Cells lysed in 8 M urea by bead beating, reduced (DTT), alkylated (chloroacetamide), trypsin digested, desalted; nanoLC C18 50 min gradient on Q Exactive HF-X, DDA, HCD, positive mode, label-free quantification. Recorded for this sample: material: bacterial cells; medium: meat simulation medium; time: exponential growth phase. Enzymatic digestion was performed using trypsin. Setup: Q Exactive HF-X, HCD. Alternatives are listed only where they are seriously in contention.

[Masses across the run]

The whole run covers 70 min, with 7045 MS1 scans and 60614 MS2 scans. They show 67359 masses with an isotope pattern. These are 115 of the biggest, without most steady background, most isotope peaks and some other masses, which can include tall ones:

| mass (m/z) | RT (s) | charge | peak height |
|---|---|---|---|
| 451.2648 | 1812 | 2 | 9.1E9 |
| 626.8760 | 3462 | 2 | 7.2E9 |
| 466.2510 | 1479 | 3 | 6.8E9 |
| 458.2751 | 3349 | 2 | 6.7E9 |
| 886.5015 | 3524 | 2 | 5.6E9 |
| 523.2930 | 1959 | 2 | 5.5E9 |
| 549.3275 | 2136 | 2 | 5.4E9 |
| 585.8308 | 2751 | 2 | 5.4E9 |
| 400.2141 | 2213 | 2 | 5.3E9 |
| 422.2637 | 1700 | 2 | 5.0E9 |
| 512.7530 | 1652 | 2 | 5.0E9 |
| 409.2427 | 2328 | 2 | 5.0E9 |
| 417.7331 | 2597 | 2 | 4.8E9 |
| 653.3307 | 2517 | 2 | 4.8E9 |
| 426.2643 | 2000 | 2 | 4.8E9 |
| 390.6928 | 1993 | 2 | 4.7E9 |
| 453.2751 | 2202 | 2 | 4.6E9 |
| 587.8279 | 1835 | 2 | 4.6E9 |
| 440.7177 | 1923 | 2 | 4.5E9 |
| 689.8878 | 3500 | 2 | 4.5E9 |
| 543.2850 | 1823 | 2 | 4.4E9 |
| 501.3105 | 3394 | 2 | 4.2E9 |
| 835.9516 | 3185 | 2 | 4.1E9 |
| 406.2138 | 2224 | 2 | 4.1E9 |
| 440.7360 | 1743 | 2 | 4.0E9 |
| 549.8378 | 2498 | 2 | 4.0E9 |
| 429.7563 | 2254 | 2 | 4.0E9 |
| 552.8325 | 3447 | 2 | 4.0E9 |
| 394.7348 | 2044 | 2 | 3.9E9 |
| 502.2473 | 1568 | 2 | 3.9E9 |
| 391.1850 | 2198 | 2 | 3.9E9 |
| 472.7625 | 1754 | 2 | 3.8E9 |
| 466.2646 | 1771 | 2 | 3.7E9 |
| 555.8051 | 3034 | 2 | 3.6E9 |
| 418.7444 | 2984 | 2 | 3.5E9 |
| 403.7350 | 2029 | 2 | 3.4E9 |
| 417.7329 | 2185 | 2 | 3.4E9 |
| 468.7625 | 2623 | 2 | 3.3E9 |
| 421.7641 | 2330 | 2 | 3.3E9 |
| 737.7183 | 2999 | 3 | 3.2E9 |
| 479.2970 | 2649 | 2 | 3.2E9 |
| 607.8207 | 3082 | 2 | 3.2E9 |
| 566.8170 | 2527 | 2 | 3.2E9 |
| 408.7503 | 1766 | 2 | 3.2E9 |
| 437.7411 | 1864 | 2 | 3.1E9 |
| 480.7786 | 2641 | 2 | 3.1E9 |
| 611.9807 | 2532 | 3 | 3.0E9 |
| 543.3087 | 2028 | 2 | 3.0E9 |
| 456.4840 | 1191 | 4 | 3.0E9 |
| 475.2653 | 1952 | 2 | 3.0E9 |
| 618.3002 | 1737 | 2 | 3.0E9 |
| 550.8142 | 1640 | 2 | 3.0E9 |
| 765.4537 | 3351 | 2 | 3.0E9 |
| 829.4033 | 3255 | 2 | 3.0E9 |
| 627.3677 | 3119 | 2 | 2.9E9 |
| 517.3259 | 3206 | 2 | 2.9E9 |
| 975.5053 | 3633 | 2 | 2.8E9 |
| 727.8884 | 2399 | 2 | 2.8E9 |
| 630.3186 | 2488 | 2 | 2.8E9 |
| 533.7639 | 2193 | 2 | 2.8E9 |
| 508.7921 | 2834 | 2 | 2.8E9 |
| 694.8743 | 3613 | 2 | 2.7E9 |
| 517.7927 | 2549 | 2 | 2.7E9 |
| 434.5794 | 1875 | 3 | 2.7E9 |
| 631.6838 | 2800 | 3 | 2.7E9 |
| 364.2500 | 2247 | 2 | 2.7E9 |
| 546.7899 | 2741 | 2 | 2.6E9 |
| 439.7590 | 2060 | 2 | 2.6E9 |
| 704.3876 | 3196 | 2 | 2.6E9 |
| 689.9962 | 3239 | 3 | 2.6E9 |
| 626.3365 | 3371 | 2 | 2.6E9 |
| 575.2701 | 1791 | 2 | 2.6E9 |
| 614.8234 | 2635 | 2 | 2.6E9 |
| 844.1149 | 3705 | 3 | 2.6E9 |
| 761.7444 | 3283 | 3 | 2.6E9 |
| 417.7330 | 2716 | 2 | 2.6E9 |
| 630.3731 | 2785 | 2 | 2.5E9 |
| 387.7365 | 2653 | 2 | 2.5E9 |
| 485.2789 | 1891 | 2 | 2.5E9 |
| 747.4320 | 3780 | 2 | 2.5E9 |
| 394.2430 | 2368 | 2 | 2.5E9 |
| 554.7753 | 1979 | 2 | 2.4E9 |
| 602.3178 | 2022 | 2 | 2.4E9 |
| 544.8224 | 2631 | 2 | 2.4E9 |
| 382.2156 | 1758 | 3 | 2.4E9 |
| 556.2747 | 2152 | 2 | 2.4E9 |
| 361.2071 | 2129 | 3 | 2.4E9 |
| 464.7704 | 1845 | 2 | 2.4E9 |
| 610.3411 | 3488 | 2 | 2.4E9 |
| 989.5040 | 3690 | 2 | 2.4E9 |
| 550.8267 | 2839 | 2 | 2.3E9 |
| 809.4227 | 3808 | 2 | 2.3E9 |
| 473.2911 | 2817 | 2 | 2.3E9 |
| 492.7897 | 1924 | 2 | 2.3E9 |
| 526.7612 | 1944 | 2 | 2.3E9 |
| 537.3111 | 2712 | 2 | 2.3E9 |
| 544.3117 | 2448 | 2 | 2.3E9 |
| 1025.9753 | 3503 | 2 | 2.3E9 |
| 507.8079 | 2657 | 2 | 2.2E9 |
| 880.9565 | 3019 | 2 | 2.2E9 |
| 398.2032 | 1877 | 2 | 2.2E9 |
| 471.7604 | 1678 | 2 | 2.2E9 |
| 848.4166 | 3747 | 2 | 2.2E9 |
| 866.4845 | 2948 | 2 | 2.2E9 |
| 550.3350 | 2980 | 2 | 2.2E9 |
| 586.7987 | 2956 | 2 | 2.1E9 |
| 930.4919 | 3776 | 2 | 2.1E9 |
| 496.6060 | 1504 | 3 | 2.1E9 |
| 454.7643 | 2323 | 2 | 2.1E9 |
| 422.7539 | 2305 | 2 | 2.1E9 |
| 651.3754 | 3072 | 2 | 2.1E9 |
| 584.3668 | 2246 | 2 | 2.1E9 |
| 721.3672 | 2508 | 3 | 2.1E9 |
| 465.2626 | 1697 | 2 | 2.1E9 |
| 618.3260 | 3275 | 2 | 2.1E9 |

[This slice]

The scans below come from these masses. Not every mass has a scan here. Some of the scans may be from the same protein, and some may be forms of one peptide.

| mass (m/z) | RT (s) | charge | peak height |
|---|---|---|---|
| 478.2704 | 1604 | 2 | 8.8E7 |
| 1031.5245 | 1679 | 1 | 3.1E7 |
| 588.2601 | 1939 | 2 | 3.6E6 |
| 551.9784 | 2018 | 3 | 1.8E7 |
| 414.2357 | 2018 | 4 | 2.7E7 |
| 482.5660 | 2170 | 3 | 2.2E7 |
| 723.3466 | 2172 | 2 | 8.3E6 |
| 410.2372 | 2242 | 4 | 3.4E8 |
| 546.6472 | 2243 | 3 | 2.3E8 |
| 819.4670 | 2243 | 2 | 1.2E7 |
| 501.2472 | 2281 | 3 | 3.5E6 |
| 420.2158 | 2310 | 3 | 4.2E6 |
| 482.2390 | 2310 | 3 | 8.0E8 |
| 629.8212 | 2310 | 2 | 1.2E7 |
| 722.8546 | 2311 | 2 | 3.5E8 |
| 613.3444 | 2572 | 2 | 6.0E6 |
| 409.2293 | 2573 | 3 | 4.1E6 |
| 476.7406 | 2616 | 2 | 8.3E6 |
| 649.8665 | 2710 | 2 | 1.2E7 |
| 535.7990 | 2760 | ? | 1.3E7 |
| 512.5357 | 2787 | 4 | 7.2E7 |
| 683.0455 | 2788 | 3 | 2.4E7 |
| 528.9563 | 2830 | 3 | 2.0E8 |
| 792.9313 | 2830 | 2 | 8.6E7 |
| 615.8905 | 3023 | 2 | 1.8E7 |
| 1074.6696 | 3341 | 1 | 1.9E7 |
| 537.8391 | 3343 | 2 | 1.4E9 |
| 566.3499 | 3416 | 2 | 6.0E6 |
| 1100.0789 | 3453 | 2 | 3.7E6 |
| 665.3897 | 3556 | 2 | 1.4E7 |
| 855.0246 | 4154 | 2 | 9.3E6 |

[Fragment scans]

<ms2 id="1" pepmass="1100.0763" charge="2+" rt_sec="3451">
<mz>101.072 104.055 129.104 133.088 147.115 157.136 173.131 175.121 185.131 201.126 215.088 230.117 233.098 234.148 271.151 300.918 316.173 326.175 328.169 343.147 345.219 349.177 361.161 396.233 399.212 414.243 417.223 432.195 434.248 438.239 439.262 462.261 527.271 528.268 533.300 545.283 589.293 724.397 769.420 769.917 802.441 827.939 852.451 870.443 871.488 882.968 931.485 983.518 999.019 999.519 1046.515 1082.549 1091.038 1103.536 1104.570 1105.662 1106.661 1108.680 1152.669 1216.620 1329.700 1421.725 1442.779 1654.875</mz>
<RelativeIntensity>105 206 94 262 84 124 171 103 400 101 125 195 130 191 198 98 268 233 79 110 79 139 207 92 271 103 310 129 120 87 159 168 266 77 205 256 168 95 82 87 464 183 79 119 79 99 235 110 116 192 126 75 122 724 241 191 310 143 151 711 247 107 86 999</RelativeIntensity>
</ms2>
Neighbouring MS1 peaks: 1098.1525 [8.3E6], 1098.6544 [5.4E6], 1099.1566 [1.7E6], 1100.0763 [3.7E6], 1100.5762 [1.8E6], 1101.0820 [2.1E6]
Assignment: ALMTQPDLILGDEPTAALDSK (prob. 99%)
Peak identities: [(1654.875, "y16+"), (1103.536, "y11+"), (1216.620, "y12+"), (802.441, "y8+"), (185.131, "b2+"), (417.223, "b4+"), (399.212, "b4-H2O+"), (316.173, "b3+"), (527.271, "b5-H2O+"), (545.283, "b5+"), (1329.700, "y13+"), (931.485, "y9+"), (326.175, "int PDL"), (361.161, "int MTQ"), (104.055, "M immonium"), (533.300, "y5+"), (230.117, "int TQ"), (999.519, "y19-H2O++ isotope"), (234.148, "y2+"), (827.939, "y16++"), (462.261, "y4+"), (439.262, "int PDLI"), (349.177, "y3+"), (233.098, "int MT"), (1046.515, "y10+"), (215.088, "int MT-H2O"), (157.136, "a2+"), (870.443, "b8+"), (999.019, "y19-H2O++"), (343.147, "int MTQ-H2O"), (101.072, "Q immonium"), (882.968, "y17-H2O++"), (129.104, "y1-H2O+"), (147.115, "y1+")]

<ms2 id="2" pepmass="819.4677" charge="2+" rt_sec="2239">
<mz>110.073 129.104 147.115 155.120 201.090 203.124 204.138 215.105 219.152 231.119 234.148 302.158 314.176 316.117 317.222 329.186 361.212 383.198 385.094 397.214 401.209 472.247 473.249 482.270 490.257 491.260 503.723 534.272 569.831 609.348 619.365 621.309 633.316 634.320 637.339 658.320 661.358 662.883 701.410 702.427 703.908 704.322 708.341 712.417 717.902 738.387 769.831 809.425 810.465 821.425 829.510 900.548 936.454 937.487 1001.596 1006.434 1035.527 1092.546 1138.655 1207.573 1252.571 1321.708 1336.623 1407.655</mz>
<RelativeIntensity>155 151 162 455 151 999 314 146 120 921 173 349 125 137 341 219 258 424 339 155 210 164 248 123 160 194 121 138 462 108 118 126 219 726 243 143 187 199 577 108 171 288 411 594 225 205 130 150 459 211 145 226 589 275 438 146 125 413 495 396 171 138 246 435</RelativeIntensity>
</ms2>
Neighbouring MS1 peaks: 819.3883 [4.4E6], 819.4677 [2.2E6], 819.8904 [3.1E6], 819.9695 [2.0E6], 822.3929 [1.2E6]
Assignment: VDVSVHTAKPGMVIGK (prob. 99%)
Peak identities: [(712.417, "y14++"), (701.410, "y7+"), (1138.655, "y11+"), (569.831, "y11++"), (810.465, "precursor-H2O++"), (1001.596, "y10+"), (383.198, "b4-H2O+"), (317.222, "y3+"), (204.138, "y2+"), (637.339, "b6+"), (900.548, "y9+"), (717.902, "b14++"), (401.209, "b4+"), (738.387, "b7+"), (662.883, "y13++"), (661.358, "b13++"), (703.908, "y14-NH3++"), (147.115, "y1+"), (110.073, "H immonium"), (129.104, "y1-H2O+"), (809.425, "b8+"), (215.105, "b2+"), (829.510, "y8+"), (1321.708, "b13+"), (314.176, "b3+"), (482.270, "b5-H2O+"), (619.365, "y12++")]

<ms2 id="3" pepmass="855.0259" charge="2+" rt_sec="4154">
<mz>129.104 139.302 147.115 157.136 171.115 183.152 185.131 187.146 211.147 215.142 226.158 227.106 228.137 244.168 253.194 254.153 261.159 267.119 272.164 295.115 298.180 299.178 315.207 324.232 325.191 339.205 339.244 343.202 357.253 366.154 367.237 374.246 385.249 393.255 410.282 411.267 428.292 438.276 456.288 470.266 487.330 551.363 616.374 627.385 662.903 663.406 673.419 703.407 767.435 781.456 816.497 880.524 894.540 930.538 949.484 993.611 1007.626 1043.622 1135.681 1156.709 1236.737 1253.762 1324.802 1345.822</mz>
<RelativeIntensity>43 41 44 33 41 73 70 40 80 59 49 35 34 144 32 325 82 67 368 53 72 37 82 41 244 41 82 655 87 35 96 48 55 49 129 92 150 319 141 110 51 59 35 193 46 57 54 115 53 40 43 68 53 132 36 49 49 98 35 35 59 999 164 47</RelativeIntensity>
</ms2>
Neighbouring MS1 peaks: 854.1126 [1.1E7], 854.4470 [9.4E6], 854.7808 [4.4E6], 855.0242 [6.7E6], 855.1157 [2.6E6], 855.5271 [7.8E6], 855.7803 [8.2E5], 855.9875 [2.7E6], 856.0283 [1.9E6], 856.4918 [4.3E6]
Assignment: IGTLAPLLNISELLNK (prob. 99%)
Peak identities: [(1253.762, "y11+"), (343.202, "int GTLA"), (272.164, "b3+"), (254.153, "b3-H2O+"), (438.276, "b5-H2O+"), (627.385, "y11++"), (1324.802, "y12+"), (428.292, "a5+"), (244.168, "a3+"), (456.288, "b5+"), (930.538, "y8+"), (703.407, "y6+"), (470.266, "int ELLN"), (1043.622, "y9+"), (367.237, "b4-H2O+"), (357.253, "a4+"), (261.159, "y2+"), (211.147, "int PL"), (183.152, "int PL-CO"), (185.131, "int LA"), (1236.737, "y11-NH3+"), (551.363, "int PLLNI"), (215.142, "int TL"), (663.406, "y12++ isotope"), (385.249, "b4+"), (487.330, "y4+"), (374.246, "y3+"), (662.903, "y12++"), (147.115, "y1+"), (129.104, "y1-H2O+"), (816.497, "y7+"), (171.115, "b2+"), (324.232, "int PLL"), (187.146, "int TL-CO"), (1156.709, "y10+"), (616.374, "y5+"), (228.137, "int LN"), (157.136, "int LA-CO")]
Probable co-eluting peptide: MYAPLQILSAYSLLK (2+), giving b2+ 295.115, b3+ 366.154, y7+ 781.456, y8+ 894.540, y9+ 1007.626, y10+ 1135.681, y12+ 1345.822

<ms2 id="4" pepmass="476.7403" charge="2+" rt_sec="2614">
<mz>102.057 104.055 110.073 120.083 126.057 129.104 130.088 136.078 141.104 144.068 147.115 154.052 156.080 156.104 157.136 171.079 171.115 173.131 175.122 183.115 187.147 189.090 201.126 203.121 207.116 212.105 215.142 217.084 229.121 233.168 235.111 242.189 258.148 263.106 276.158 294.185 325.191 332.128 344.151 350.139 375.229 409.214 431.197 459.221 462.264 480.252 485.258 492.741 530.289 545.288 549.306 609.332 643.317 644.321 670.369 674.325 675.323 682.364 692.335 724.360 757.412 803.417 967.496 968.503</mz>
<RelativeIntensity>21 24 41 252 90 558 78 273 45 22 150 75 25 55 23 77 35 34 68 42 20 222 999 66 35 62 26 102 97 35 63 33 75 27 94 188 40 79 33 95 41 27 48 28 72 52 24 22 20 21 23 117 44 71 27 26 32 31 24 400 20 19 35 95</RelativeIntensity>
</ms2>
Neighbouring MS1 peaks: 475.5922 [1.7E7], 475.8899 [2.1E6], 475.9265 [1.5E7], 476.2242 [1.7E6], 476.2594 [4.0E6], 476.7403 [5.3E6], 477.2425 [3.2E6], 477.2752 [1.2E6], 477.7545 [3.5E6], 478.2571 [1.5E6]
Assignment: DIDFSVEK (prob. 99%)
Peak identities: [(201.126, "a2+"), (129.104, "y1-H2O+"), (724.360, "y6+"), (120.083, "F immonium"), (147.115, "y1+"), (609.332, "y5+"), (229.121, "b2+"), (350.139, "int DFS"), (276.158, "y2+"), (332.128, "int DFS-H2O"), (130.088, "y1-NH3+"), (258.148, "y2-H2O+"), (462.264, "y4+"), (235.111, "int FS"), (375.229, "y3+"), (207.116, "int FS-CO"), (344.151, "b3+"), (263.106, "int DF"), (102.057, "E immonium")]
Probable co-eluting peptide: SEIKPNIYADFK (3+), giving b2+ 217.084, y2+ 294.185, y3+ 409.214, y4+ 480.252, y5+ 643.317, y8+ 967.496

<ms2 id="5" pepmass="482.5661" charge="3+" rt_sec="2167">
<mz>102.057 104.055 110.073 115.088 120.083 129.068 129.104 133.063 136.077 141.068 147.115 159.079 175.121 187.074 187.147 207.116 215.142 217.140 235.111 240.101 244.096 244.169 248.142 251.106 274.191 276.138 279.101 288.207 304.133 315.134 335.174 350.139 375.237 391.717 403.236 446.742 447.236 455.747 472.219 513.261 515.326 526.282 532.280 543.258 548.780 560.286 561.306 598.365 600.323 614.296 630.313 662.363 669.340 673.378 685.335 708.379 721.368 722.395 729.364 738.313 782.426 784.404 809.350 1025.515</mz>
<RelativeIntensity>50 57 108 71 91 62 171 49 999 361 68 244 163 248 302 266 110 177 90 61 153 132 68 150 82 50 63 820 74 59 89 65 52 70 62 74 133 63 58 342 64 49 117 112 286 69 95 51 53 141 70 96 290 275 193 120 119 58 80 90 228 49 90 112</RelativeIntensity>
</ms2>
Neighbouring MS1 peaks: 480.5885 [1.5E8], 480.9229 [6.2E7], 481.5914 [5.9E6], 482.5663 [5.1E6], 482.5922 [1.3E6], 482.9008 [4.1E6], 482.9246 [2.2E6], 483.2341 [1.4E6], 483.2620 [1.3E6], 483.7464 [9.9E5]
Assignment: ADYAN[+0.9840]QLHEDLR (prob. 98%)
Peak identities: [(136.077, "Y immonium"), (288.207, "y2+"), (513.261, "y8++"), (669.340, "y5+"), (548.780, "y9++"), (207.116, "int YA-CO"), (187.074, "b2+"), (159.079, "a2+"), (782.426, "y6+"), (175.121, "y1+"), (244.096, "int N[+0.9840]Q"), (251.106, "int DY-CO"), (447.236, "y7-NH3++"), (532.280, "y4+"), (1025.515, "y8+"), (110.073, "H immonium"), (235.111, "int YA"), (335.174, "y5++"), (446.742, "y7-H2O++"), (391.717, "y6++"), (630.313, "y10++"), (350.139, "b3+"), (279.101, "int DY"), (455.747, "y7++"), (403.236, "y3+"), (315.134, "int AN[+0.9840]Q"), (102.057, "E immonium")]

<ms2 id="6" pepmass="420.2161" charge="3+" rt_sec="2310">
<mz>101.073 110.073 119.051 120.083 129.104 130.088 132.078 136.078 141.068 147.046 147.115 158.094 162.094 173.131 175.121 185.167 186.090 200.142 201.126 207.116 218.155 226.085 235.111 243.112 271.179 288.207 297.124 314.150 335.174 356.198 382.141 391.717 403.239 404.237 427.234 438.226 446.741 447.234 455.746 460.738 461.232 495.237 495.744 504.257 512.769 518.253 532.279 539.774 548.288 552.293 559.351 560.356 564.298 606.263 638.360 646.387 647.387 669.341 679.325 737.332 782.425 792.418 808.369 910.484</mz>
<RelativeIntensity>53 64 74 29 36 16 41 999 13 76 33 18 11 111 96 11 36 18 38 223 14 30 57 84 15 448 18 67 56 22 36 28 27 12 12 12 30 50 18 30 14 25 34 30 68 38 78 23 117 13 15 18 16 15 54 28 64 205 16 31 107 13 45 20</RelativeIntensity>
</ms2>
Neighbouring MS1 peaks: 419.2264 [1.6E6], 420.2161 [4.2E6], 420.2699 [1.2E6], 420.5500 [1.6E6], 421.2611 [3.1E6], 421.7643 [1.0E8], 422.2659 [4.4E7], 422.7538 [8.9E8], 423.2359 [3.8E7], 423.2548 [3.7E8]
Compared with scan 5, the neutral mass is about 187.05 Da lighter. Shared peaks include that scan's y2+, y3+, y4+, y5+, y5++, y6+, y6++ and y7++.
Assignment: YANQLHEDLR (prob. 99%)
Peak identities: [(136.078, "Y immonium"), (288.207, "y2+"), (207.116, "a2+"), (669.341, "y5+"), (548.288, "y9++"), (782.425, "y6+"), (175.121, "y1+"), (243.112, "int NQ"), (532.279, "y4+"), (512.769, "y8++"), (314.150, "int ANQ"), (110.073, "H immonium"), (235.111, "b2+"), (335.174, "y5++"), (101.073, "Q immonium"), (447.234, "y7-NH3++"), (382.141, "int HED"), (186.090, "int AN"), (446.741, "y7-H2O++"), (504.257, "y8-NH3++"), (391.717, "y6++"), (403.239, "y3+"), (539.774, "y9-NH3++"), (356.198, "int NQL"), (910.484, "y7+"), (455.746, "y7++"), (158.094, "y1-NH3+"), (271.179, "y2-NH3+"), (427.234, "int ANQL")]

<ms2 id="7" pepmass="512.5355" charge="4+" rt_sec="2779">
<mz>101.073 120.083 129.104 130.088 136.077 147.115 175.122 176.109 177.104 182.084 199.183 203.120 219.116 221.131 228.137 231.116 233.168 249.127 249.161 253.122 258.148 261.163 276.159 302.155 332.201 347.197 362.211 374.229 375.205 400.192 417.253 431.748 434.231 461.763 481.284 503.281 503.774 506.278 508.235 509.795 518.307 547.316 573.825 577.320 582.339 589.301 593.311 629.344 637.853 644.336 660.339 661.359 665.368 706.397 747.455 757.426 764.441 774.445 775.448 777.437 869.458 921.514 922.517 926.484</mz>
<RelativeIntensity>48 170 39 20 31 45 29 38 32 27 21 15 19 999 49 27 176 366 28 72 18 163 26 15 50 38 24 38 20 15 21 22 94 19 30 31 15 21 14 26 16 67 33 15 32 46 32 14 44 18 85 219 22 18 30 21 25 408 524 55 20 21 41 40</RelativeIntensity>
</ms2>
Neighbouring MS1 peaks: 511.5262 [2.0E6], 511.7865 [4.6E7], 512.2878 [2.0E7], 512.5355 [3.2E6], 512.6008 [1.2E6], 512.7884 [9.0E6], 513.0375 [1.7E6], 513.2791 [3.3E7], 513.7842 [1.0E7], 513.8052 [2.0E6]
Assignment: KPDLSAHLVGQQIAGDLER (prob. 90%)
Peak identities: [(660.339, "y6+"), (101.073, "Q immonium"), (589.301, "y5+"), (637.853, "b12++"), (573.825, "b11++"), (481.284, "b9++"), (175.122, "y1+"), (509.795, "b10++"), (431.748, "b8++"), (417.253, "y3+"), (375.205, "b7++"), (629.344, "b12-NH3++")]
Probable co-eluting peptide: TFLNLSAEK (2+), giving y1+ 147.115, b2+ 249.127, y2+ 276.159, y3+ 347.197, b3+ 362.211, y4+ 434.231, y5+ 547.316, y6+ 661.359, y7+ 774.445, y8+ 921.514

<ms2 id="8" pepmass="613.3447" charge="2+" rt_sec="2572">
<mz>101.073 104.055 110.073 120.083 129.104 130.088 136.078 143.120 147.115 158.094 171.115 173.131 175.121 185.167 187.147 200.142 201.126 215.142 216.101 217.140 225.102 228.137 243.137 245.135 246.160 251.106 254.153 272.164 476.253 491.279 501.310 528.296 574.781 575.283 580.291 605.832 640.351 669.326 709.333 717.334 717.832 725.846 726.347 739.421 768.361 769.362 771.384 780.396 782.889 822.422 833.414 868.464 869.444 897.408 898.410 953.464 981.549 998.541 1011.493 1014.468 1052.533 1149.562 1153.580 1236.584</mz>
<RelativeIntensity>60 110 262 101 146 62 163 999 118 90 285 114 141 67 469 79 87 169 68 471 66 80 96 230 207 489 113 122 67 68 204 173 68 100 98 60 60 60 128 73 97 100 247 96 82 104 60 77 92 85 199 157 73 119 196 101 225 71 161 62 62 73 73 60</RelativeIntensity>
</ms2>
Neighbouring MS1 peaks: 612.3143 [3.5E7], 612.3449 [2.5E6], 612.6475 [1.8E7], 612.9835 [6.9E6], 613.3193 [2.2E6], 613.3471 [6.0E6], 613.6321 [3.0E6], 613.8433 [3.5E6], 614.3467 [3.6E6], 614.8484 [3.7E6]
Assignment: MLLEVNHLEK (prob. 99%)
Peak identities: [(217.140, "a2+"), (110.073, "H immonium"), (245.135, "b2+"), (981.549, "y8+"), (868.464, "y7+"), (129.104, "y1-H2O+"), (147.115, "y1+"), (104.055, "M immonium"), (739.421, "y6+"), (491.279, "y8++"), (130.088, "y1-NH3+"), (640.351, "y5+")]
Probable co-eluting peptide: GITINTSHIEYETEAR (3+), giving b2+ 171.115, y1+ 175.121, y2+ 246.160, b3+ 272.164, y4+ 476.253, y6+ 768.361, y7+ 897.408

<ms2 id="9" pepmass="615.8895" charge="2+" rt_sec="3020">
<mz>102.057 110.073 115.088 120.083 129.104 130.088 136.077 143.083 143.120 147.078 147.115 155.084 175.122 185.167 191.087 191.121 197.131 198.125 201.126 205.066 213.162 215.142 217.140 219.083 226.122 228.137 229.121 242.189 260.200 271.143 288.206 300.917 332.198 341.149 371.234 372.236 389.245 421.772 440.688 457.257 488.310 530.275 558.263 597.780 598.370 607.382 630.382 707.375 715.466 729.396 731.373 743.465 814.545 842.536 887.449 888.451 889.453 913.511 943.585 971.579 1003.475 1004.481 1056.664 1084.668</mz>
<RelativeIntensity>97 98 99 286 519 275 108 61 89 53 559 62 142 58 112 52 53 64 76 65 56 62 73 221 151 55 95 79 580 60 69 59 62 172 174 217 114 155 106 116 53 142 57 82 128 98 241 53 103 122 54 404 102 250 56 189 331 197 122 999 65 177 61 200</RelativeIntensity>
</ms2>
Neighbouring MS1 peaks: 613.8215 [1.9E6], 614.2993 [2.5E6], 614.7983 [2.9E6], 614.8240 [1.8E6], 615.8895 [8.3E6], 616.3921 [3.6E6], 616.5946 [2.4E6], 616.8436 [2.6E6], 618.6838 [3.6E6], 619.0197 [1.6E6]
Assignment: RVFINIVEIK (prob. 99%)
Peak identities: [(971.579, "b8+"), (260.200, "y2+"), (147.115, "y1+"), (129.104, "y1-H2O+"), (743.465, "b6+"), (120.083, "F immonium"), (130.088, "y1-NH3+"), (842.536, "b7+"), (630.382, "b5+"), (372.236, "b6++"), (1084.668, "b9+"), (371.234, "y3-H2O+"), (421.772, "b7++"), (943.585, "a8+"), (389.245, "y3+"), (715.466, "a6+"), (814.545, "a7+"), (607.382, "precursor-NH3++"), (102.057, "E immonium"), (229.121, "int VE"), (242.189, "y2-H2O+"), (201.126, "int VE-CO"), (1056.664, "y9-H2O+"), (185.167, "int IV-CO"), (213.162, "int IV"), (228.137, "int IN"), (488.310, "y4+")]

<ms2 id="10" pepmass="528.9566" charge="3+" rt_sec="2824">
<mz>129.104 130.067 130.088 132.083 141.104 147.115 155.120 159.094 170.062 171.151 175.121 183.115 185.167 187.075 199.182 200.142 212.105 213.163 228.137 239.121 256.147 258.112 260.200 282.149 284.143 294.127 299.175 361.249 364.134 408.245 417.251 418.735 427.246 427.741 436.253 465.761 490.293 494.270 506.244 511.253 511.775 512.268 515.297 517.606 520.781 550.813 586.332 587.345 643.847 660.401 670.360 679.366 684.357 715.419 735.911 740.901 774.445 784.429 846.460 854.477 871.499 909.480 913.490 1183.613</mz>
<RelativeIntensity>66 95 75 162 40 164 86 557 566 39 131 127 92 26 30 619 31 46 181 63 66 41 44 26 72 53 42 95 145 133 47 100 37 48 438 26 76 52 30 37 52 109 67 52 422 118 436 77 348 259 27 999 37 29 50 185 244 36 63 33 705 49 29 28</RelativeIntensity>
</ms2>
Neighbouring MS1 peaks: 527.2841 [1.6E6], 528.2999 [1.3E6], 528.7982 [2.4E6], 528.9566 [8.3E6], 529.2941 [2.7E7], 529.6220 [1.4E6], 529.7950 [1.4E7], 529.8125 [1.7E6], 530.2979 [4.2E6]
Assignment: NLADAAVDRIEIER (prob. 99%)
Peak identities: [(679.366, "y12++"), (200.142, "a2+"), (586.332, "y10++"), (643.847, "y11++"), (228.137, "b2+"), (408.245, "y6++"), (175.121, "y1+"), (550.813, "y9++"), (515.297, "y8++"), (511.775, "b10-NH3++"), (735.911, "y13++"), (417.251, "y3+"), (299.175, "b3+"), (258.112, "int ADA"), (913.490, "y7-NH3+"), (670.360, "y12-H2O++"), (282.149, "b3-NH3+"), (465.761, "y7++")]

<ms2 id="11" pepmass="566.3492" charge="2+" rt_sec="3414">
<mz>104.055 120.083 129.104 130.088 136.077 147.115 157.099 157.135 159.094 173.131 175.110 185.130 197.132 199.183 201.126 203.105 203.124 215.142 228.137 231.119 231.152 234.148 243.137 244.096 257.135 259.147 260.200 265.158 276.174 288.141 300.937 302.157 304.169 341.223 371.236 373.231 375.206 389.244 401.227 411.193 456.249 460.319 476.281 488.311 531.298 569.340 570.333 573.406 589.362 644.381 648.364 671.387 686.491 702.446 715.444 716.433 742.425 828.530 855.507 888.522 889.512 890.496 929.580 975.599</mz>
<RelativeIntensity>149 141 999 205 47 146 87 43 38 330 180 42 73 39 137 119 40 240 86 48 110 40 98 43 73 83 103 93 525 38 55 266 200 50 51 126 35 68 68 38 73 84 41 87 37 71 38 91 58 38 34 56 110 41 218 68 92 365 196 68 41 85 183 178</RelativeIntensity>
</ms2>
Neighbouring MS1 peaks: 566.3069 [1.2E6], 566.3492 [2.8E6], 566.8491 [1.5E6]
Compared with scan 9, this peptide measures about 99.08 Da lighter. The peaks in common include that scan's y1+, y2+, y3+ and y4+. Shifted by that mass: that scan's b5+ to 531.298 (b4+ here), b6+ to 644.381 (b5+ here).
Assignment: [+57.0215]-VFINIVEIK (prob. 85%)
Peak identities: [(129.104, "a1+"), (276.174, "a2+"), (828.530, "y7+"), (215.142, "int EI-CO"), (715.444, "y6+"), (130.088, "y1-NH3+"), (304.169, "b2+"), (975.599, "y8+"), (147.115, "y1+"), (120.083, "F immonium"), (260.200, "y2+"), (243.137, "int EI"), (157.099, "b1+"), (488.311, "y4+"), (228.137, "int IN"), (456.249, "int NIVE"), (389.244, "y3+"), (371.236, "y3-H2O+"), (341.223, "int INI"), (644.381, "b5+"), (531.298, "b4+"), (375.206, "int FIN")]

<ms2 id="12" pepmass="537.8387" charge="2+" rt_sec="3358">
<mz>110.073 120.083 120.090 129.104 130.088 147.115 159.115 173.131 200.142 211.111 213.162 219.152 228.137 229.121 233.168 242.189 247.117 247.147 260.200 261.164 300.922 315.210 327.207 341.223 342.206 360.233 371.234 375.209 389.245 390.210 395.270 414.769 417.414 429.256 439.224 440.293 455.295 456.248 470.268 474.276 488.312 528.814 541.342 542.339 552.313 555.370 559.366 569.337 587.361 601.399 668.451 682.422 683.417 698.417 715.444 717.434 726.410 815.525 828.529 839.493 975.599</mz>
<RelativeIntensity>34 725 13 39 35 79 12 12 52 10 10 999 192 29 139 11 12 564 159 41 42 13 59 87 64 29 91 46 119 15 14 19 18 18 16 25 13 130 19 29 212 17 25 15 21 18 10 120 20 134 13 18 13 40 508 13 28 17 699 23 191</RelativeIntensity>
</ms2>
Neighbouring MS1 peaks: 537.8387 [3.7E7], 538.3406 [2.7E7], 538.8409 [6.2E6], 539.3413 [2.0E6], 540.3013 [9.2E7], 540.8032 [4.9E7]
Against scan 11, this peptide measures about 57.02 Da lighter. The peaks in common include scan 11's y1+, y2+, y3+, y4+, y6+, y7+ and y8+. Moved by the same mass: scan 11's b2+ to 247.147, b4+ to 474.276, b5+ to 587.361.
Assignment: VFINIVEIK (prob. 99%)
Peak identities: [(219.152, "a2+"), (120.083, "F immonium"), (828.529, "y7+"), (247.147, "b2+"), (715.444, "y6+"), (488.312, "y4+"), (228.137, "int IN"), (975.599, "y8+"), (260.200, "y2+"), (233.168, "int FI-CO"), (601.399, "y5+"), (456.248, "int NIVE"), (389.245, "y3+"), (371.234, "y3-H2O+"), (341.223, "int INI"), (147.115, "y1+"), (342.206, "int IVE"), (327.207, "int NIV"), (200.142, "int IN-CO"), (375.209, "int FIN"), (261.164, "int FI"), (698.417, "y6-NH3+"), (129.104, "y1-H2O+"), (130.088, "y1-NH3+"), (229.121, "int VE"), (360.233, "b3+"), (474.276, "b4+"), (440.293, "int INIV"), (587.361, "b5+"), (414.769, "y7++"), (455.295, "int IVEI"), (242.189, "y2-H2O+"), (213.162, "int IV"), (211.111, "int VE-H2O"), (559.366, "a5+")]

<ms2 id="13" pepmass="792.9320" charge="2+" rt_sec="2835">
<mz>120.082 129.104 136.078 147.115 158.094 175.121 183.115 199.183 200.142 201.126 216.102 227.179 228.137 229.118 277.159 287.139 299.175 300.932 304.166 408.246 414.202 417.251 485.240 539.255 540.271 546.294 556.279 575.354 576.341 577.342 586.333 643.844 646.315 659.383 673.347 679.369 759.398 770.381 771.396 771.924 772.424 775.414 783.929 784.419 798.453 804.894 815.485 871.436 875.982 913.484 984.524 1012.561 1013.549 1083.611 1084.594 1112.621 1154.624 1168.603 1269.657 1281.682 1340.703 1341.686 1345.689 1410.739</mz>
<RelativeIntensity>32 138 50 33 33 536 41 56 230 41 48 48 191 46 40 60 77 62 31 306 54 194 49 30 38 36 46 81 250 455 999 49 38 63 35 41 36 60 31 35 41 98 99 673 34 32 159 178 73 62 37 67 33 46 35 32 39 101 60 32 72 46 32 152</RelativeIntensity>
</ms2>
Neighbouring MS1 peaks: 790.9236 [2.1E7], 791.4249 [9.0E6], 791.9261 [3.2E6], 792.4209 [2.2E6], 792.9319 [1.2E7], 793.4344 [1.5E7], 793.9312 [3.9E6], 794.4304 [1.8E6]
Same neutral mass as scan 10, at another charge and at about the same time. Recurring here: scan 10's b2+, b3+, y1+, y3+, y10++, y11++ and y12++.
Assignment: NLADAAVDRIEIER (prob. 99%)
Peak identities: [(586.333, "y10++"), (784.419, "precursor-NH3++"), (175.121, "y1+"), (200.142, "a2+"), (417.251, "y3+"), (228.137, "b2+"), (815.485, "y6+"), (1410.739, "b13+"), (1168.603, "b11+"), (783.929, "precursor-H2O++"), (299.175, "b3+"), (1340.703, "y12-NH3+"), (1012.561, "y8-NH3+"), (659.383, "y5+"), (913.484, "y7-NH3+"), (1269.657, "y11-NH3+"), (770.381, "b8+"), (287.139, "y2-NH3+"), (414.202, "b4+"), (485.240, "b5+"), (643.844, "y11++"), (556.279, "b6+"), (679.369, "y12++"), (1154.624, "y10-NH3+"), (546.294, "y4+"), (798.453, "y6-NH3+"), (158.094, "y1-NH3+"), (1281.682, "b12+"), (304.166, "y2+"), (539.255, "b6-NH3+")]

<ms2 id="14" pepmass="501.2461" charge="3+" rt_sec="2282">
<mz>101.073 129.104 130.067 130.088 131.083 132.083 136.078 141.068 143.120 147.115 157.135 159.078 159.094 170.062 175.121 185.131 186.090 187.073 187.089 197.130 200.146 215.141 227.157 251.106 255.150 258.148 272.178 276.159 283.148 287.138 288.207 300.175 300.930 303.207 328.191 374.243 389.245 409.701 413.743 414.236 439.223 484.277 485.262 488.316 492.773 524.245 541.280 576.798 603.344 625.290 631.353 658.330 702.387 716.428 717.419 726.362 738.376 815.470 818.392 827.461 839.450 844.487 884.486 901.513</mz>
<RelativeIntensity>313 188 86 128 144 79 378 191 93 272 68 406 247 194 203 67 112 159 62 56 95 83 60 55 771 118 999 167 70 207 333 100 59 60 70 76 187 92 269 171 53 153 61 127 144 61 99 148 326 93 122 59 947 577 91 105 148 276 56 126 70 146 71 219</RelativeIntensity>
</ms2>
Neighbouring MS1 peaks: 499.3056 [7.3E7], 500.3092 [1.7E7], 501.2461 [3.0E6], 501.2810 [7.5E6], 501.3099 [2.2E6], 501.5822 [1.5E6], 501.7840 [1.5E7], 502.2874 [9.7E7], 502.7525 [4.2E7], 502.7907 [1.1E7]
Compared with scan 5, this peptide measures about 56.04 Da heavier. The peaks in common include scan 5's b2+, y1+ and y2+. Moved by the same mass, divided by the ion's charge: scan 5's y8++ to 541.280, y9++ to 576.798, y10++ to 658.330.
Assignment: ADYANQLH[+57.0215]EDLR (prob. 55%); ADYANQLHED[+57.0215]LR (prob. 10%); ADYANQLHE[+57.0215]DLR (prob. 10%)
Peak identities for the first candidate: [(159.078, "a2+"), (136.078, "Y immonium"), (288.207, "y2+"), (101.073, "Q immonium"), (175.121, "y1+"), (187.073, "b2+"), (576.798, "y9++"), (726.362, "y5+"), (541.280, "y8++"), (839.450, "y6+"), (658.330, "y10++"), (439.223, "y10+++")]

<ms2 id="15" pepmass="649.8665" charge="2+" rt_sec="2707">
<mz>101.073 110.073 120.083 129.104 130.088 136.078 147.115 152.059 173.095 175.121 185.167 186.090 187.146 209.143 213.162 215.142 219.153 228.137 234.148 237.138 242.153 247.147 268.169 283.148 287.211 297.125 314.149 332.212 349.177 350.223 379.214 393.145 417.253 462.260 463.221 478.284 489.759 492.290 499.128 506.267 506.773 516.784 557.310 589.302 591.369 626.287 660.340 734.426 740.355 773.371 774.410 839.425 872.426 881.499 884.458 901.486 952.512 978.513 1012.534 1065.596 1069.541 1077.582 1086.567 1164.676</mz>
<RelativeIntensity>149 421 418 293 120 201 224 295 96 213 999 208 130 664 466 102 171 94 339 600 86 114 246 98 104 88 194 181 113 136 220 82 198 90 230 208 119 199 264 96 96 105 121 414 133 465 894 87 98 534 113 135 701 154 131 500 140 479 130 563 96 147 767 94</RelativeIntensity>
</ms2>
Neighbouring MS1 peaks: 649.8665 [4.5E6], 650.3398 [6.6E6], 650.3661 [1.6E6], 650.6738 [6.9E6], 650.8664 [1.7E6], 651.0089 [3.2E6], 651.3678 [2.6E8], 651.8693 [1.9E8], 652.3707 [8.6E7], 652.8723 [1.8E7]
Compared with scan 7, this peptide measures about 748.39 Da lighter. Shared peaks include that scan's y1+, y3+, y5+ and y6+.
Assignment: LVGQQIAGDLER (prob. 99%)
Peak identities: [(185.167, "a2+"), (660.340, "y6+"), (1086.567, "y10+"), (901.486, "y8+"), (213.162, "b2+"), (589.302, "y5+"), (175.121, "y1+"), (417.253, "y3+"), (314.149, "int GQQ"), (101.073, "Q immonium"), (884.458, "y8-NH3+"), (506.773, "y9-H2O++ isotope"), (506.267, "y9-H2O++"), (1069.541, "y10-NH3+"), (242.153, "int IAG")]

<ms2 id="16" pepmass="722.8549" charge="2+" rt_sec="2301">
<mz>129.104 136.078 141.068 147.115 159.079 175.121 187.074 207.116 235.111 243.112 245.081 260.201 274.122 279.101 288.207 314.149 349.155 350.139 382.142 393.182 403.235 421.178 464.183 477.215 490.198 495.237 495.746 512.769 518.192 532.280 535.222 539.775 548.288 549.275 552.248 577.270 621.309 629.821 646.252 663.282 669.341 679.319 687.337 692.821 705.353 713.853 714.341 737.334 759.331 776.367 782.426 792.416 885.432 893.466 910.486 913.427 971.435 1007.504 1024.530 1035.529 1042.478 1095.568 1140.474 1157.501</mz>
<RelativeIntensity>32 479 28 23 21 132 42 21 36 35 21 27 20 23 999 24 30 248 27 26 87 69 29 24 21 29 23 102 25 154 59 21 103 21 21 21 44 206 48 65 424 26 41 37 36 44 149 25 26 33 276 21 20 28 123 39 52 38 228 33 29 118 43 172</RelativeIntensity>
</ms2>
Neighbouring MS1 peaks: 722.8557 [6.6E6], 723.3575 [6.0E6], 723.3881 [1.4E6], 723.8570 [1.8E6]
Relative to scan 5, this peptide measures about 0.98 Da lighter. The peaks in common include that scan's b2+, b3+, y1+, y2+, y3+, y4+, y5+ and y6+. Moved by the same mass, divided by the ion's charge: that scan's y8+ to 1024.530, y8++ to 512.769, y9++ to 548.288, y10++ to 629.821.
Assignment: ADYANQLHEDLR (prob. 99%)
Peak identities: [(288.207, "y2+"), (136.078, "Y immonium"), (669.341, "y5+"), (782.426, "y6+"), (350.139, "b3+"), (1024.530, "y8+"), (629.821, "y10++"), (1157.501, "b10+"), (532.280, "y4+"), (714.341, "precursor-NH3++"), (175.121, "y1+"), (910.486, "y7+"), (1095.568, "y9+"), (548.288, "y9++"), (512.769, "y8++"), (403.235, "y3+"), (421.178, "b4+"), (663.282, "b6+"), (535.222, "b5+"), (646.252, "b6-NH3+"), (621.309, "y10-NH3++"), (713.853, "precursor-H2O++"), (1140.474, "b10-NH3+"), (187.074, "b2+"), (687.337, "y11++"), (913.427, "b8+"), (1007.504, "y8-NH3+"), (235.111, "int YA"), (243.112, "int NQ"), (776.367, "b7+"), (349.155, "int YAN"), (1042.478, "b9+"), (464.183, "int DYAN"), (893.466, "y7-NH3+"), (382.142, "int HED"), (393.182, "a4+"), (518.192, "b5-NH3+"), (314.149, "int ANQ"), (477.215, "int YANQ"), (279.101, "int DY"), (159.079, "a2+"), (245.081, "int ED"), (539.775, "y9-NH3++"), (207.116, "int YA-CO"), (885.432, "a8+")]

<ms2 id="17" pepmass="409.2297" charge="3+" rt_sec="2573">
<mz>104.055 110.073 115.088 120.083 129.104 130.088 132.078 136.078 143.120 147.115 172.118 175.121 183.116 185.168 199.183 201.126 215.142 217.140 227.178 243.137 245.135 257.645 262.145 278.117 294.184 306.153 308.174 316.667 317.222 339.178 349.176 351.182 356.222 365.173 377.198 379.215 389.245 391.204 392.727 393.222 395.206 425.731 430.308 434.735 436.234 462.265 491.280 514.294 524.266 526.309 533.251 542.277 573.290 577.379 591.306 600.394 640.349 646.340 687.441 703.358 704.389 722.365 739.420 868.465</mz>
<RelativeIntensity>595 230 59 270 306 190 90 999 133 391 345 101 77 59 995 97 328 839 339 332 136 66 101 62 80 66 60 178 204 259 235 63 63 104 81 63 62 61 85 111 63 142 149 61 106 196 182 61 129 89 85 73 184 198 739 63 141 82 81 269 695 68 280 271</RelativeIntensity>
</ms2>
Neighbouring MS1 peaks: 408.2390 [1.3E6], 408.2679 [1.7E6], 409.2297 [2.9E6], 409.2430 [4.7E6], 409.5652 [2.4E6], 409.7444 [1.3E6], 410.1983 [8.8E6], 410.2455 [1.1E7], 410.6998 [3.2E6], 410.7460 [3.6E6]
Same neutral mass as scan 8, at another charge and at about the same time. Shared peaks include scan 8's b2+, y1+, y5+, y6+, y7+ and y8++.
Assignment: MLLEVNHLEK (prob. 99%)
Peak identities: [(217.140, "a2+"), (104.055, "M immonium"), (147.115, "y1+"), (129.104, "y1-H2O+"), (739.420, "y6+"), (868.465, "y7+"), (110.073, "H immonium"), (130.088, "y1-NH3+"), (491.280, "y8++"), (425.731, "y7-H2O++"), (640.349, "y5+"), (245.135, "b2+"), (526.309, "y4+"), (351.182, "int VNH"), (389.245, "y3+"), (434.735, "y7++")]
Probable co-eluting peptide: ILELSDK (2+), giving b2+ 227.178, y2+ 262.145, y3+ 349.176, b3+ 356.222, y4+ 462.265, y5+ 591.306, y6+ 704.389

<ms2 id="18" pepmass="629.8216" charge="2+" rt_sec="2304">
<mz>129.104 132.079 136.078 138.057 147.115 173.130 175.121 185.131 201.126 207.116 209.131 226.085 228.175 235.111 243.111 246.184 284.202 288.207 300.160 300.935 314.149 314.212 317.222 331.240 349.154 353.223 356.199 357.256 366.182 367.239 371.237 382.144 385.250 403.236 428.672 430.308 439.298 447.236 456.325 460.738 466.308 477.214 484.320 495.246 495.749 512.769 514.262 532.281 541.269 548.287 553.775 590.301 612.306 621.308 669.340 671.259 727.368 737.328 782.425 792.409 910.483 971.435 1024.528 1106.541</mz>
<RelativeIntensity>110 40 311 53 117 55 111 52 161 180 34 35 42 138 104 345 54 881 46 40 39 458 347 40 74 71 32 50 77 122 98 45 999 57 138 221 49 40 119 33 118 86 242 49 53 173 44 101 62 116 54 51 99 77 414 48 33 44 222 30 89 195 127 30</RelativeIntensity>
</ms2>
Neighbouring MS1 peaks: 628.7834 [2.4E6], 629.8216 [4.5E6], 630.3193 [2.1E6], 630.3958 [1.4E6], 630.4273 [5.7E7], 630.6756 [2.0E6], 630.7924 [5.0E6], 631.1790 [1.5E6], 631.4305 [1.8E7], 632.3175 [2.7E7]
Same neutral mass as scan 6, in a different charge state and at about the same time. Shared peaks include scan 6's y2+, y3+, y4+, y5+, y6+, y7+, y8++ and y9++.
Assignment: YANQLHEDLR (prob. 99%)
Peak identities: [(288.207, "y2+"), (669.340, "y5+"), (136.078, "Y immonium"), (782.425, "y6+"), (971.435, "b8+"), (207.116, "a2+"), (512.769, "y8++"), (235.111, "b2+"), (1024.528, "y8+"), (548.287, "y9++"), (175.121, "y1+"), (243.111, "int NQ"), (532.281, "y4+"), (910.483, "y7+"), (477.214, "b4+"), (621.308, "precursor-NH3++"), (349.154, "b3+"), (403.236, "y3+"), (590.301, "b5+"), (447.236, "y7-NH3++"), (314.149, "int ANQ"), (727.368, "b6+"), (356.199, "int NQL")]

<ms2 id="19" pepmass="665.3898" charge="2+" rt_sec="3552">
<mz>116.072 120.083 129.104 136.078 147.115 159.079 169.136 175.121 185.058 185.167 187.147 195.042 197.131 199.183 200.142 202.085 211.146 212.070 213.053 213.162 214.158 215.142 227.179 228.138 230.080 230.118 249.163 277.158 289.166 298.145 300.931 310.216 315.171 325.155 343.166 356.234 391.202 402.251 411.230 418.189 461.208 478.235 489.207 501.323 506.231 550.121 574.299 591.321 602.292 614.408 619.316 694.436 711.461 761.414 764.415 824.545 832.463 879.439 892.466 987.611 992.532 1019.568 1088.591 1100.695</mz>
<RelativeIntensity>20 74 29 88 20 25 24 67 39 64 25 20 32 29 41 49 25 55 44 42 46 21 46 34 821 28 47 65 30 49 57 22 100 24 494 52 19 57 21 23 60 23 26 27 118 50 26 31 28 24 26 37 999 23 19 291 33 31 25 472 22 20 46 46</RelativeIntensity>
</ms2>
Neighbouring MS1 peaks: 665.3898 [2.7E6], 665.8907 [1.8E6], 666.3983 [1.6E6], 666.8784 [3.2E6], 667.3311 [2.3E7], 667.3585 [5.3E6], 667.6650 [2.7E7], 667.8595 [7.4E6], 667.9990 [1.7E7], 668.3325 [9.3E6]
Assignment: DNIYLPLVLNR (prob. 99%)
Peak identities: [(711.461, "y6+"), (230.080, "b2+"), (343.166, "b3+"), (987.611, "y8+"), (824.545, "y7+"), (506.231, "b4+"), (315.171, "a3+"), (136.078, "Y immonium"), (175.121, "y1+"), (277.158, "int IY"), (185.167, "int LV-CO"), (402.251, "y3+"), (212.070, "b2-H2O+"), (356.234, "y6++"), (202.085, "a2+"), (249.163, "int IY-CO"), (1100.695, "y9+"), (213.053, "b2-NH3+"), (213.162, "int LV"), (200.142, "int NI-CO"), (694.436, "y6-NH3+"), (228.138, "int NI"), (591.321, "a5+"), (289.166, "y2+"), (602.292, "b5-NH3+"), (501.323, "y4+"), (489.207, "b4-NH3+"), (619.316, "b5+"), (211.146, "int LP"), (614.408, "y5+"), (325.155, "b3-H2O+"), (478.235, "a4+"), (310.216, "int PLV"), (391.202, "int NIY")]

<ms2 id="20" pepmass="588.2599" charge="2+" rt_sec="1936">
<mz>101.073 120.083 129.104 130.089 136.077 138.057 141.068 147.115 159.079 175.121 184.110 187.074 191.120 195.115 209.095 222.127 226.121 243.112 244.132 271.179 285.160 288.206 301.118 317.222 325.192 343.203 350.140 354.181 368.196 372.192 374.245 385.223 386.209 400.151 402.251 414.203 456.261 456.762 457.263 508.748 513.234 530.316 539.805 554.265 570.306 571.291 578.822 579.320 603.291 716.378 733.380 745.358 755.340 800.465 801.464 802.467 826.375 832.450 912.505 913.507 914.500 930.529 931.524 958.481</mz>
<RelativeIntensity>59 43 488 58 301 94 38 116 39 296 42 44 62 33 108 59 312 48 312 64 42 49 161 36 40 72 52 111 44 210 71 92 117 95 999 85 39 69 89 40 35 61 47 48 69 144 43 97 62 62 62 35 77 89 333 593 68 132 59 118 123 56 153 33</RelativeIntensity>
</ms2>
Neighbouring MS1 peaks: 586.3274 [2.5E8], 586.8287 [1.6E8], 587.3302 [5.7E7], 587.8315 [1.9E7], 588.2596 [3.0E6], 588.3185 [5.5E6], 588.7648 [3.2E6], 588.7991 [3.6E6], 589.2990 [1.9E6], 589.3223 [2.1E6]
Relative to scan 16, this peptide measures about 269.19 Da lighter. Shared peaks include that scan's b2+ and b3+. Shifted by that mass: that scan's y5+ to 400.151 (y3+ here), y6+ to 513.234 (y4+ here), y8+ to 755.340 (y6+ here), y9+ to 826.375 (y7+ here).
Assignment: ADYANQLHED (prob. 70%)
Peak identities: [(136.077, "Y immonium"), (400.151, "y3+"), (755.340, "y6+"), (826.375, "y7+"), (101.073, "Q immonium"), (350.140, "b3+"), (187.074, "b2+"), (159.079, "a2+"), (513.234, "y4+")]

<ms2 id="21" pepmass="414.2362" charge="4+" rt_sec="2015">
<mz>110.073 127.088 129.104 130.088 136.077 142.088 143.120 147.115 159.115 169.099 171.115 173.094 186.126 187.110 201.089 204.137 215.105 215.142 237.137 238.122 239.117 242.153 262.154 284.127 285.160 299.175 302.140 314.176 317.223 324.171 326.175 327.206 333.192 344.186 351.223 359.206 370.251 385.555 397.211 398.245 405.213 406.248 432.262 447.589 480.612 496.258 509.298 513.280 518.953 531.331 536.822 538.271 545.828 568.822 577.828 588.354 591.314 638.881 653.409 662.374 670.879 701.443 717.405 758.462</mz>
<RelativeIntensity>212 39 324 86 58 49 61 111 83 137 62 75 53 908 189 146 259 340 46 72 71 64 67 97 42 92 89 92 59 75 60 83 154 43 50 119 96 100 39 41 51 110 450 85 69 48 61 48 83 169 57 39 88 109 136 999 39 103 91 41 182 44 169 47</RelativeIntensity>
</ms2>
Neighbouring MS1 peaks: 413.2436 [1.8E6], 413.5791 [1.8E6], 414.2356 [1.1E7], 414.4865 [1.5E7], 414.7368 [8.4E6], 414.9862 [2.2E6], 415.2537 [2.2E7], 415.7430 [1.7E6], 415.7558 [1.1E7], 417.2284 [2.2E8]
Compared with scan 2, the neutral mass is about 15.99 Da heavier. Shared peaks include that scan's b2+, b3+, y1+, y2+ and y3+. Moved by the same mass, divided by the ion's charge: that scan's y7+ to 717.405, y11++ to 577.828, y13++ to 670.879.
Assignment: VDVSVHTAKPGM[+15.9949]VIGK (prob. 98%)
Peak identities: [(187.110, "a2+"), (129.104, "y1-H2O+"), (215.105, "b2+"), (110.073, "H immonium"), (670.879, "y13++"), (717.405, "y7+"), (204.137, "y2+"), (577.828, "y11++"), (359.206, "y7++"), (147.115, "y1+"), (568.822, "y11-H2O++"), (638.881, "y13-CH4SO++"), (385.555, "y11+++"), (284.127, "int DVS-H2O"), (314.176, "b3+"), (653.409, "y7-CH4SO+"), (302.140, "int DVS"), (545.828, "y11-CH4SO++"), (130.088, "y1-NH3+"), (447.589, "y13+++"), (327.206, "y7-CH4SO++"), (159.115, "y3++"), (518.953, "y15+++"), (324.171, "int SVH"), (480.612, "y14+++"), (509.298, "y10++"), (317.223, "y3+"), (186.126, "y2-H2O+"), (405.213, "b8++"), (398.245, "int TAKP")]

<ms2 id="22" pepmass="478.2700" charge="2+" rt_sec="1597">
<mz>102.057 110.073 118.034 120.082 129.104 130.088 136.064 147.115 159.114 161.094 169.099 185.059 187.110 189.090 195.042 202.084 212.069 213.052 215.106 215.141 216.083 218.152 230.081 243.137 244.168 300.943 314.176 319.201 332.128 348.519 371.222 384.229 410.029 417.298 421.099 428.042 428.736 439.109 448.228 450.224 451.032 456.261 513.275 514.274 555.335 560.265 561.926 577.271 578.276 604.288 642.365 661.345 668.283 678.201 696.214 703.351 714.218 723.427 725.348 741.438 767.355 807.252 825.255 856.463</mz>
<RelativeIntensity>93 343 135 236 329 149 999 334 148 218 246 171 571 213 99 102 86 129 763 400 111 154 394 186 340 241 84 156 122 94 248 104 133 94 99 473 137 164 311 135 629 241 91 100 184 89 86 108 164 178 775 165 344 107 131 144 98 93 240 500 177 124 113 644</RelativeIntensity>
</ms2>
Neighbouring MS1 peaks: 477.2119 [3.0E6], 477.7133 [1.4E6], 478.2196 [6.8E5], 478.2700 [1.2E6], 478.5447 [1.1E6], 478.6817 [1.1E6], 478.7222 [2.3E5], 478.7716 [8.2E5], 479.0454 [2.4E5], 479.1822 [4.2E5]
Against scan 2, this peptide measures about 682.40 Da lighter. The peaks in common include that scan's b2+, b3+ and y1+. Shifted by that mass, divided by the ion's charge: that scan's y9+ to 218.152 (y2+ here), y10+ to 319.201 (y3+ here), y11+ to 456.261 (y4+ here), y14++ to 371.222 (y7++ here).
Assignment: VDVSVHTAK (prob. 99%)
Peak identities: [(642.365, "y6+"), (215.106, "b2+"), (856.463, "y8+"), (187.110, "a2+"), (741.438, "y7+"), (110.073, "H immonium"), (147.115, "y1+"), (129.104, "y1-H2O+"), (371.222, "y7++"), (456.261, "y4+"), (555.335, "y5+"), (319.201, "y3+"), (218.152, "y2+"), (130.088, "y1-NH3+"), (428.736, "y8++"), (723.427, "y7-H2O+"), (314.176, "b3+")]

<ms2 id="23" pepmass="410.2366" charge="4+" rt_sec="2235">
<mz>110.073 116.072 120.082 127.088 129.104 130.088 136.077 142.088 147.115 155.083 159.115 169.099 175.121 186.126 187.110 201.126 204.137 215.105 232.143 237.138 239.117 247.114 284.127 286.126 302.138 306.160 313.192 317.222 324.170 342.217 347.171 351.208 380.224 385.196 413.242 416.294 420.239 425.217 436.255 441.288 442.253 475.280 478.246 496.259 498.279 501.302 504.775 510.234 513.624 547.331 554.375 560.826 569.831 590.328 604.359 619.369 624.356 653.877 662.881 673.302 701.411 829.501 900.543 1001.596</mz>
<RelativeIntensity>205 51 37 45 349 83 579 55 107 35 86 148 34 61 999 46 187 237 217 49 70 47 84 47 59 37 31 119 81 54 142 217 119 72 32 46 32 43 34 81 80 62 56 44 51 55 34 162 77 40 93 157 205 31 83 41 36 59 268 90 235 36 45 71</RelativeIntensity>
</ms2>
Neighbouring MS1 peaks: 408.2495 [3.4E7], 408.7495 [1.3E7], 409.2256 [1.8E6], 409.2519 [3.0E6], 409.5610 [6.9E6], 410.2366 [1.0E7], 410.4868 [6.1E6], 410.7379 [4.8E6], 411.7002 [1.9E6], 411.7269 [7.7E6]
Same neutral mass as scan 2, in a different charge state and at about the same time. Shared peaks include scan 2's y3+, y7+, y8+, y9+, y10+, y11++, y12++ and y13++.
Assignment: VDVSVHTAKPGMVIGK (prob. 99%)
Peak identities: [(187.110, "a2+"), (129.104, "y1-H2O+"), (662.881, "y13++"), (215.105, "b2+"), (701.411, "y7+"), (351.208, "y7++"), (110.073, "H immonium"), (569.831, "y11++"), (204.137, "y2+"), (560.826, "y11-H2O++"), (317.222, "y3+"), (380.224, "y11+++"), (147.115, "y1+"), (159.115, "y3++"), (284.127, "int DVS-H2O"), (130.088, "y1-NH3+"), (604.359, "y6+"), (324.170, "int SVH"), (442.253, "y13+++"), (513.624, "y15+++"), (385.196, "int PGMV"), (1001.596, "y10+"), (239.117, "int HT"), (475.280, "y14+++"), (186.126, "y2-H2O+"), (302.138, "int DVS"), (653.877, "y13-H2O++"), (501.302, "y10++"), (498.279, "int PGMVI"), (237.138, "int VH"), (286.126, "int PGM"), (416.294, "y4+"), (127.088, "int PG-CO"), (900.543, "y9+"), (425.217, "int SVHT"), (619.369, "y12++"), (547.331, "y5+"), (306.160, "int SVH-H2O"), (829.501, "y8+"), (155.083, "int PG"), (413.242, "y12+++")]
Probable co-eluting peptide: KNVVLYYDGR (3+), giving y1+ 175.121, y2+ 232.143, b3+ 342.217, y3+ 347.171, b4+ 441.288, y4+ 510.234, b5+ 554.375, y5+ 673.302

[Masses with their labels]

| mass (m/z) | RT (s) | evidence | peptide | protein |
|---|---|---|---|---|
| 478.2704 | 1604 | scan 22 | VDVSVHTAK | rpsC |
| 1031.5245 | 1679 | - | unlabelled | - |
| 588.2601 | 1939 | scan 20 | ADYANQLHED (uncertain) | rpsC, if the peptide is right |
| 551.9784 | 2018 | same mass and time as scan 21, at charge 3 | VDVSVHTAKPGM[+15.9949]VIGK | rpsC |
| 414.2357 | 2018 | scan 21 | VDVSVHTAKPGM[+15.9949]VIGK | rpsC |
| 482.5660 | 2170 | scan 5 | ADYAN[+0.9840]QLHEDLR | rpsC |
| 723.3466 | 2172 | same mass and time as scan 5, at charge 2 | ADYAN[+0.9840]QLHEDLR | rpsC |
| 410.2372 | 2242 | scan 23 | VDVSVHTAKPGMVIGK | rpsC |
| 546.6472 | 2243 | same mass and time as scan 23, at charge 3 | VDVSVHTAKPGMVIGK | rpsC |
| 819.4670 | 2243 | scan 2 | VDVSVHTAKPGMVIGK | rpsC |
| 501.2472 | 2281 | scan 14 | ADYANQLH[+57.0215]EDLR (uncertain) | rpsC, if the peptide is right |
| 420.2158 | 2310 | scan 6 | YANQLHEDLR | rpsC |
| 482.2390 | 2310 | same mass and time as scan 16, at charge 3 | ADYANQLHEDLR | rpsC |
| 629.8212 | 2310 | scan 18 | YANQLHEDLR | rpsC |
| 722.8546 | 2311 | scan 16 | ADYANQLHEDLR | rpsC |
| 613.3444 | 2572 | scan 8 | MLLEVNHLEK | ABC transporter ATP-binding protein (A0ABP2B8W6) |
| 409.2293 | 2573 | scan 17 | MLLEVNHLEK | ABC transporter ATP-binding protein (A0ABP2B8W6) |
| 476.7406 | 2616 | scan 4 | DIDFSVEK | ABC transporter ATP-binding protein (A0ABP2B8W6) |
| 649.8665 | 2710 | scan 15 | LVGQQIAGDLER | rpsC |
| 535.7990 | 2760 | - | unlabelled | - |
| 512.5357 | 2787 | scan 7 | KPDLSAHLVGQQIAGDLER | rpsC |
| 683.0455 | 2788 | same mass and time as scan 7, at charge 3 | KPDLSAHLVGQQIAGDLER | rpsC |
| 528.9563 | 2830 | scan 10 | NLADAAVDRIEIER | rpsC |
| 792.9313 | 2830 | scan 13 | NLADAAVDRIEIER | rpsC |
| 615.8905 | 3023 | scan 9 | RVFINIVEIK | rpsC |
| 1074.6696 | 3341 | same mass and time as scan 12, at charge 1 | VFINIVEIK | rpsC |
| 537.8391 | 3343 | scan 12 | VFINIVEIK | rpsC |
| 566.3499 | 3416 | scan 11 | [+57.0215]-VFINIVEIK | rpsC |
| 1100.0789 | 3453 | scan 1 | ALMTQPDLILGDEPTAALDSK | ABC transporter ATP-binding protein (A0ABP2B8W6) |
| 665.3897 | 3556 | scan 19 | DNIYLPLVLNR | ABC transporter ATP-binding protein (A0ABP2B8W6) |
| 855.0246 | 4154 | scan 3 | IGTLAPLLNISELLNK | ABC transporter ATP-binding protein (A0ABP2B8W6) |

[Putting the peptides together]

- Scans 1, 3, 4, 8, 17 and 19: 5 peptides of ABC transporter ATP-binding protein (C122C_1710, A0ABP2B8W6). These scans cover residues 2-11, 27-34, 106-116, 126-141 and 159-179 of its 251 residues.
- Scans 2, 5, 6, 7, 9, 10, 11, 12, 13, 15, 16, 18, 21, 22 and 23: 9 peptides of Small ribosomal subunit protein uS3 (rpsC, A0A9Q3SXC4). These scans cover residues 27-38, 46-59, 65-80 and 106-134 of its 223 residues. Scans 14 and 20 may belong here too.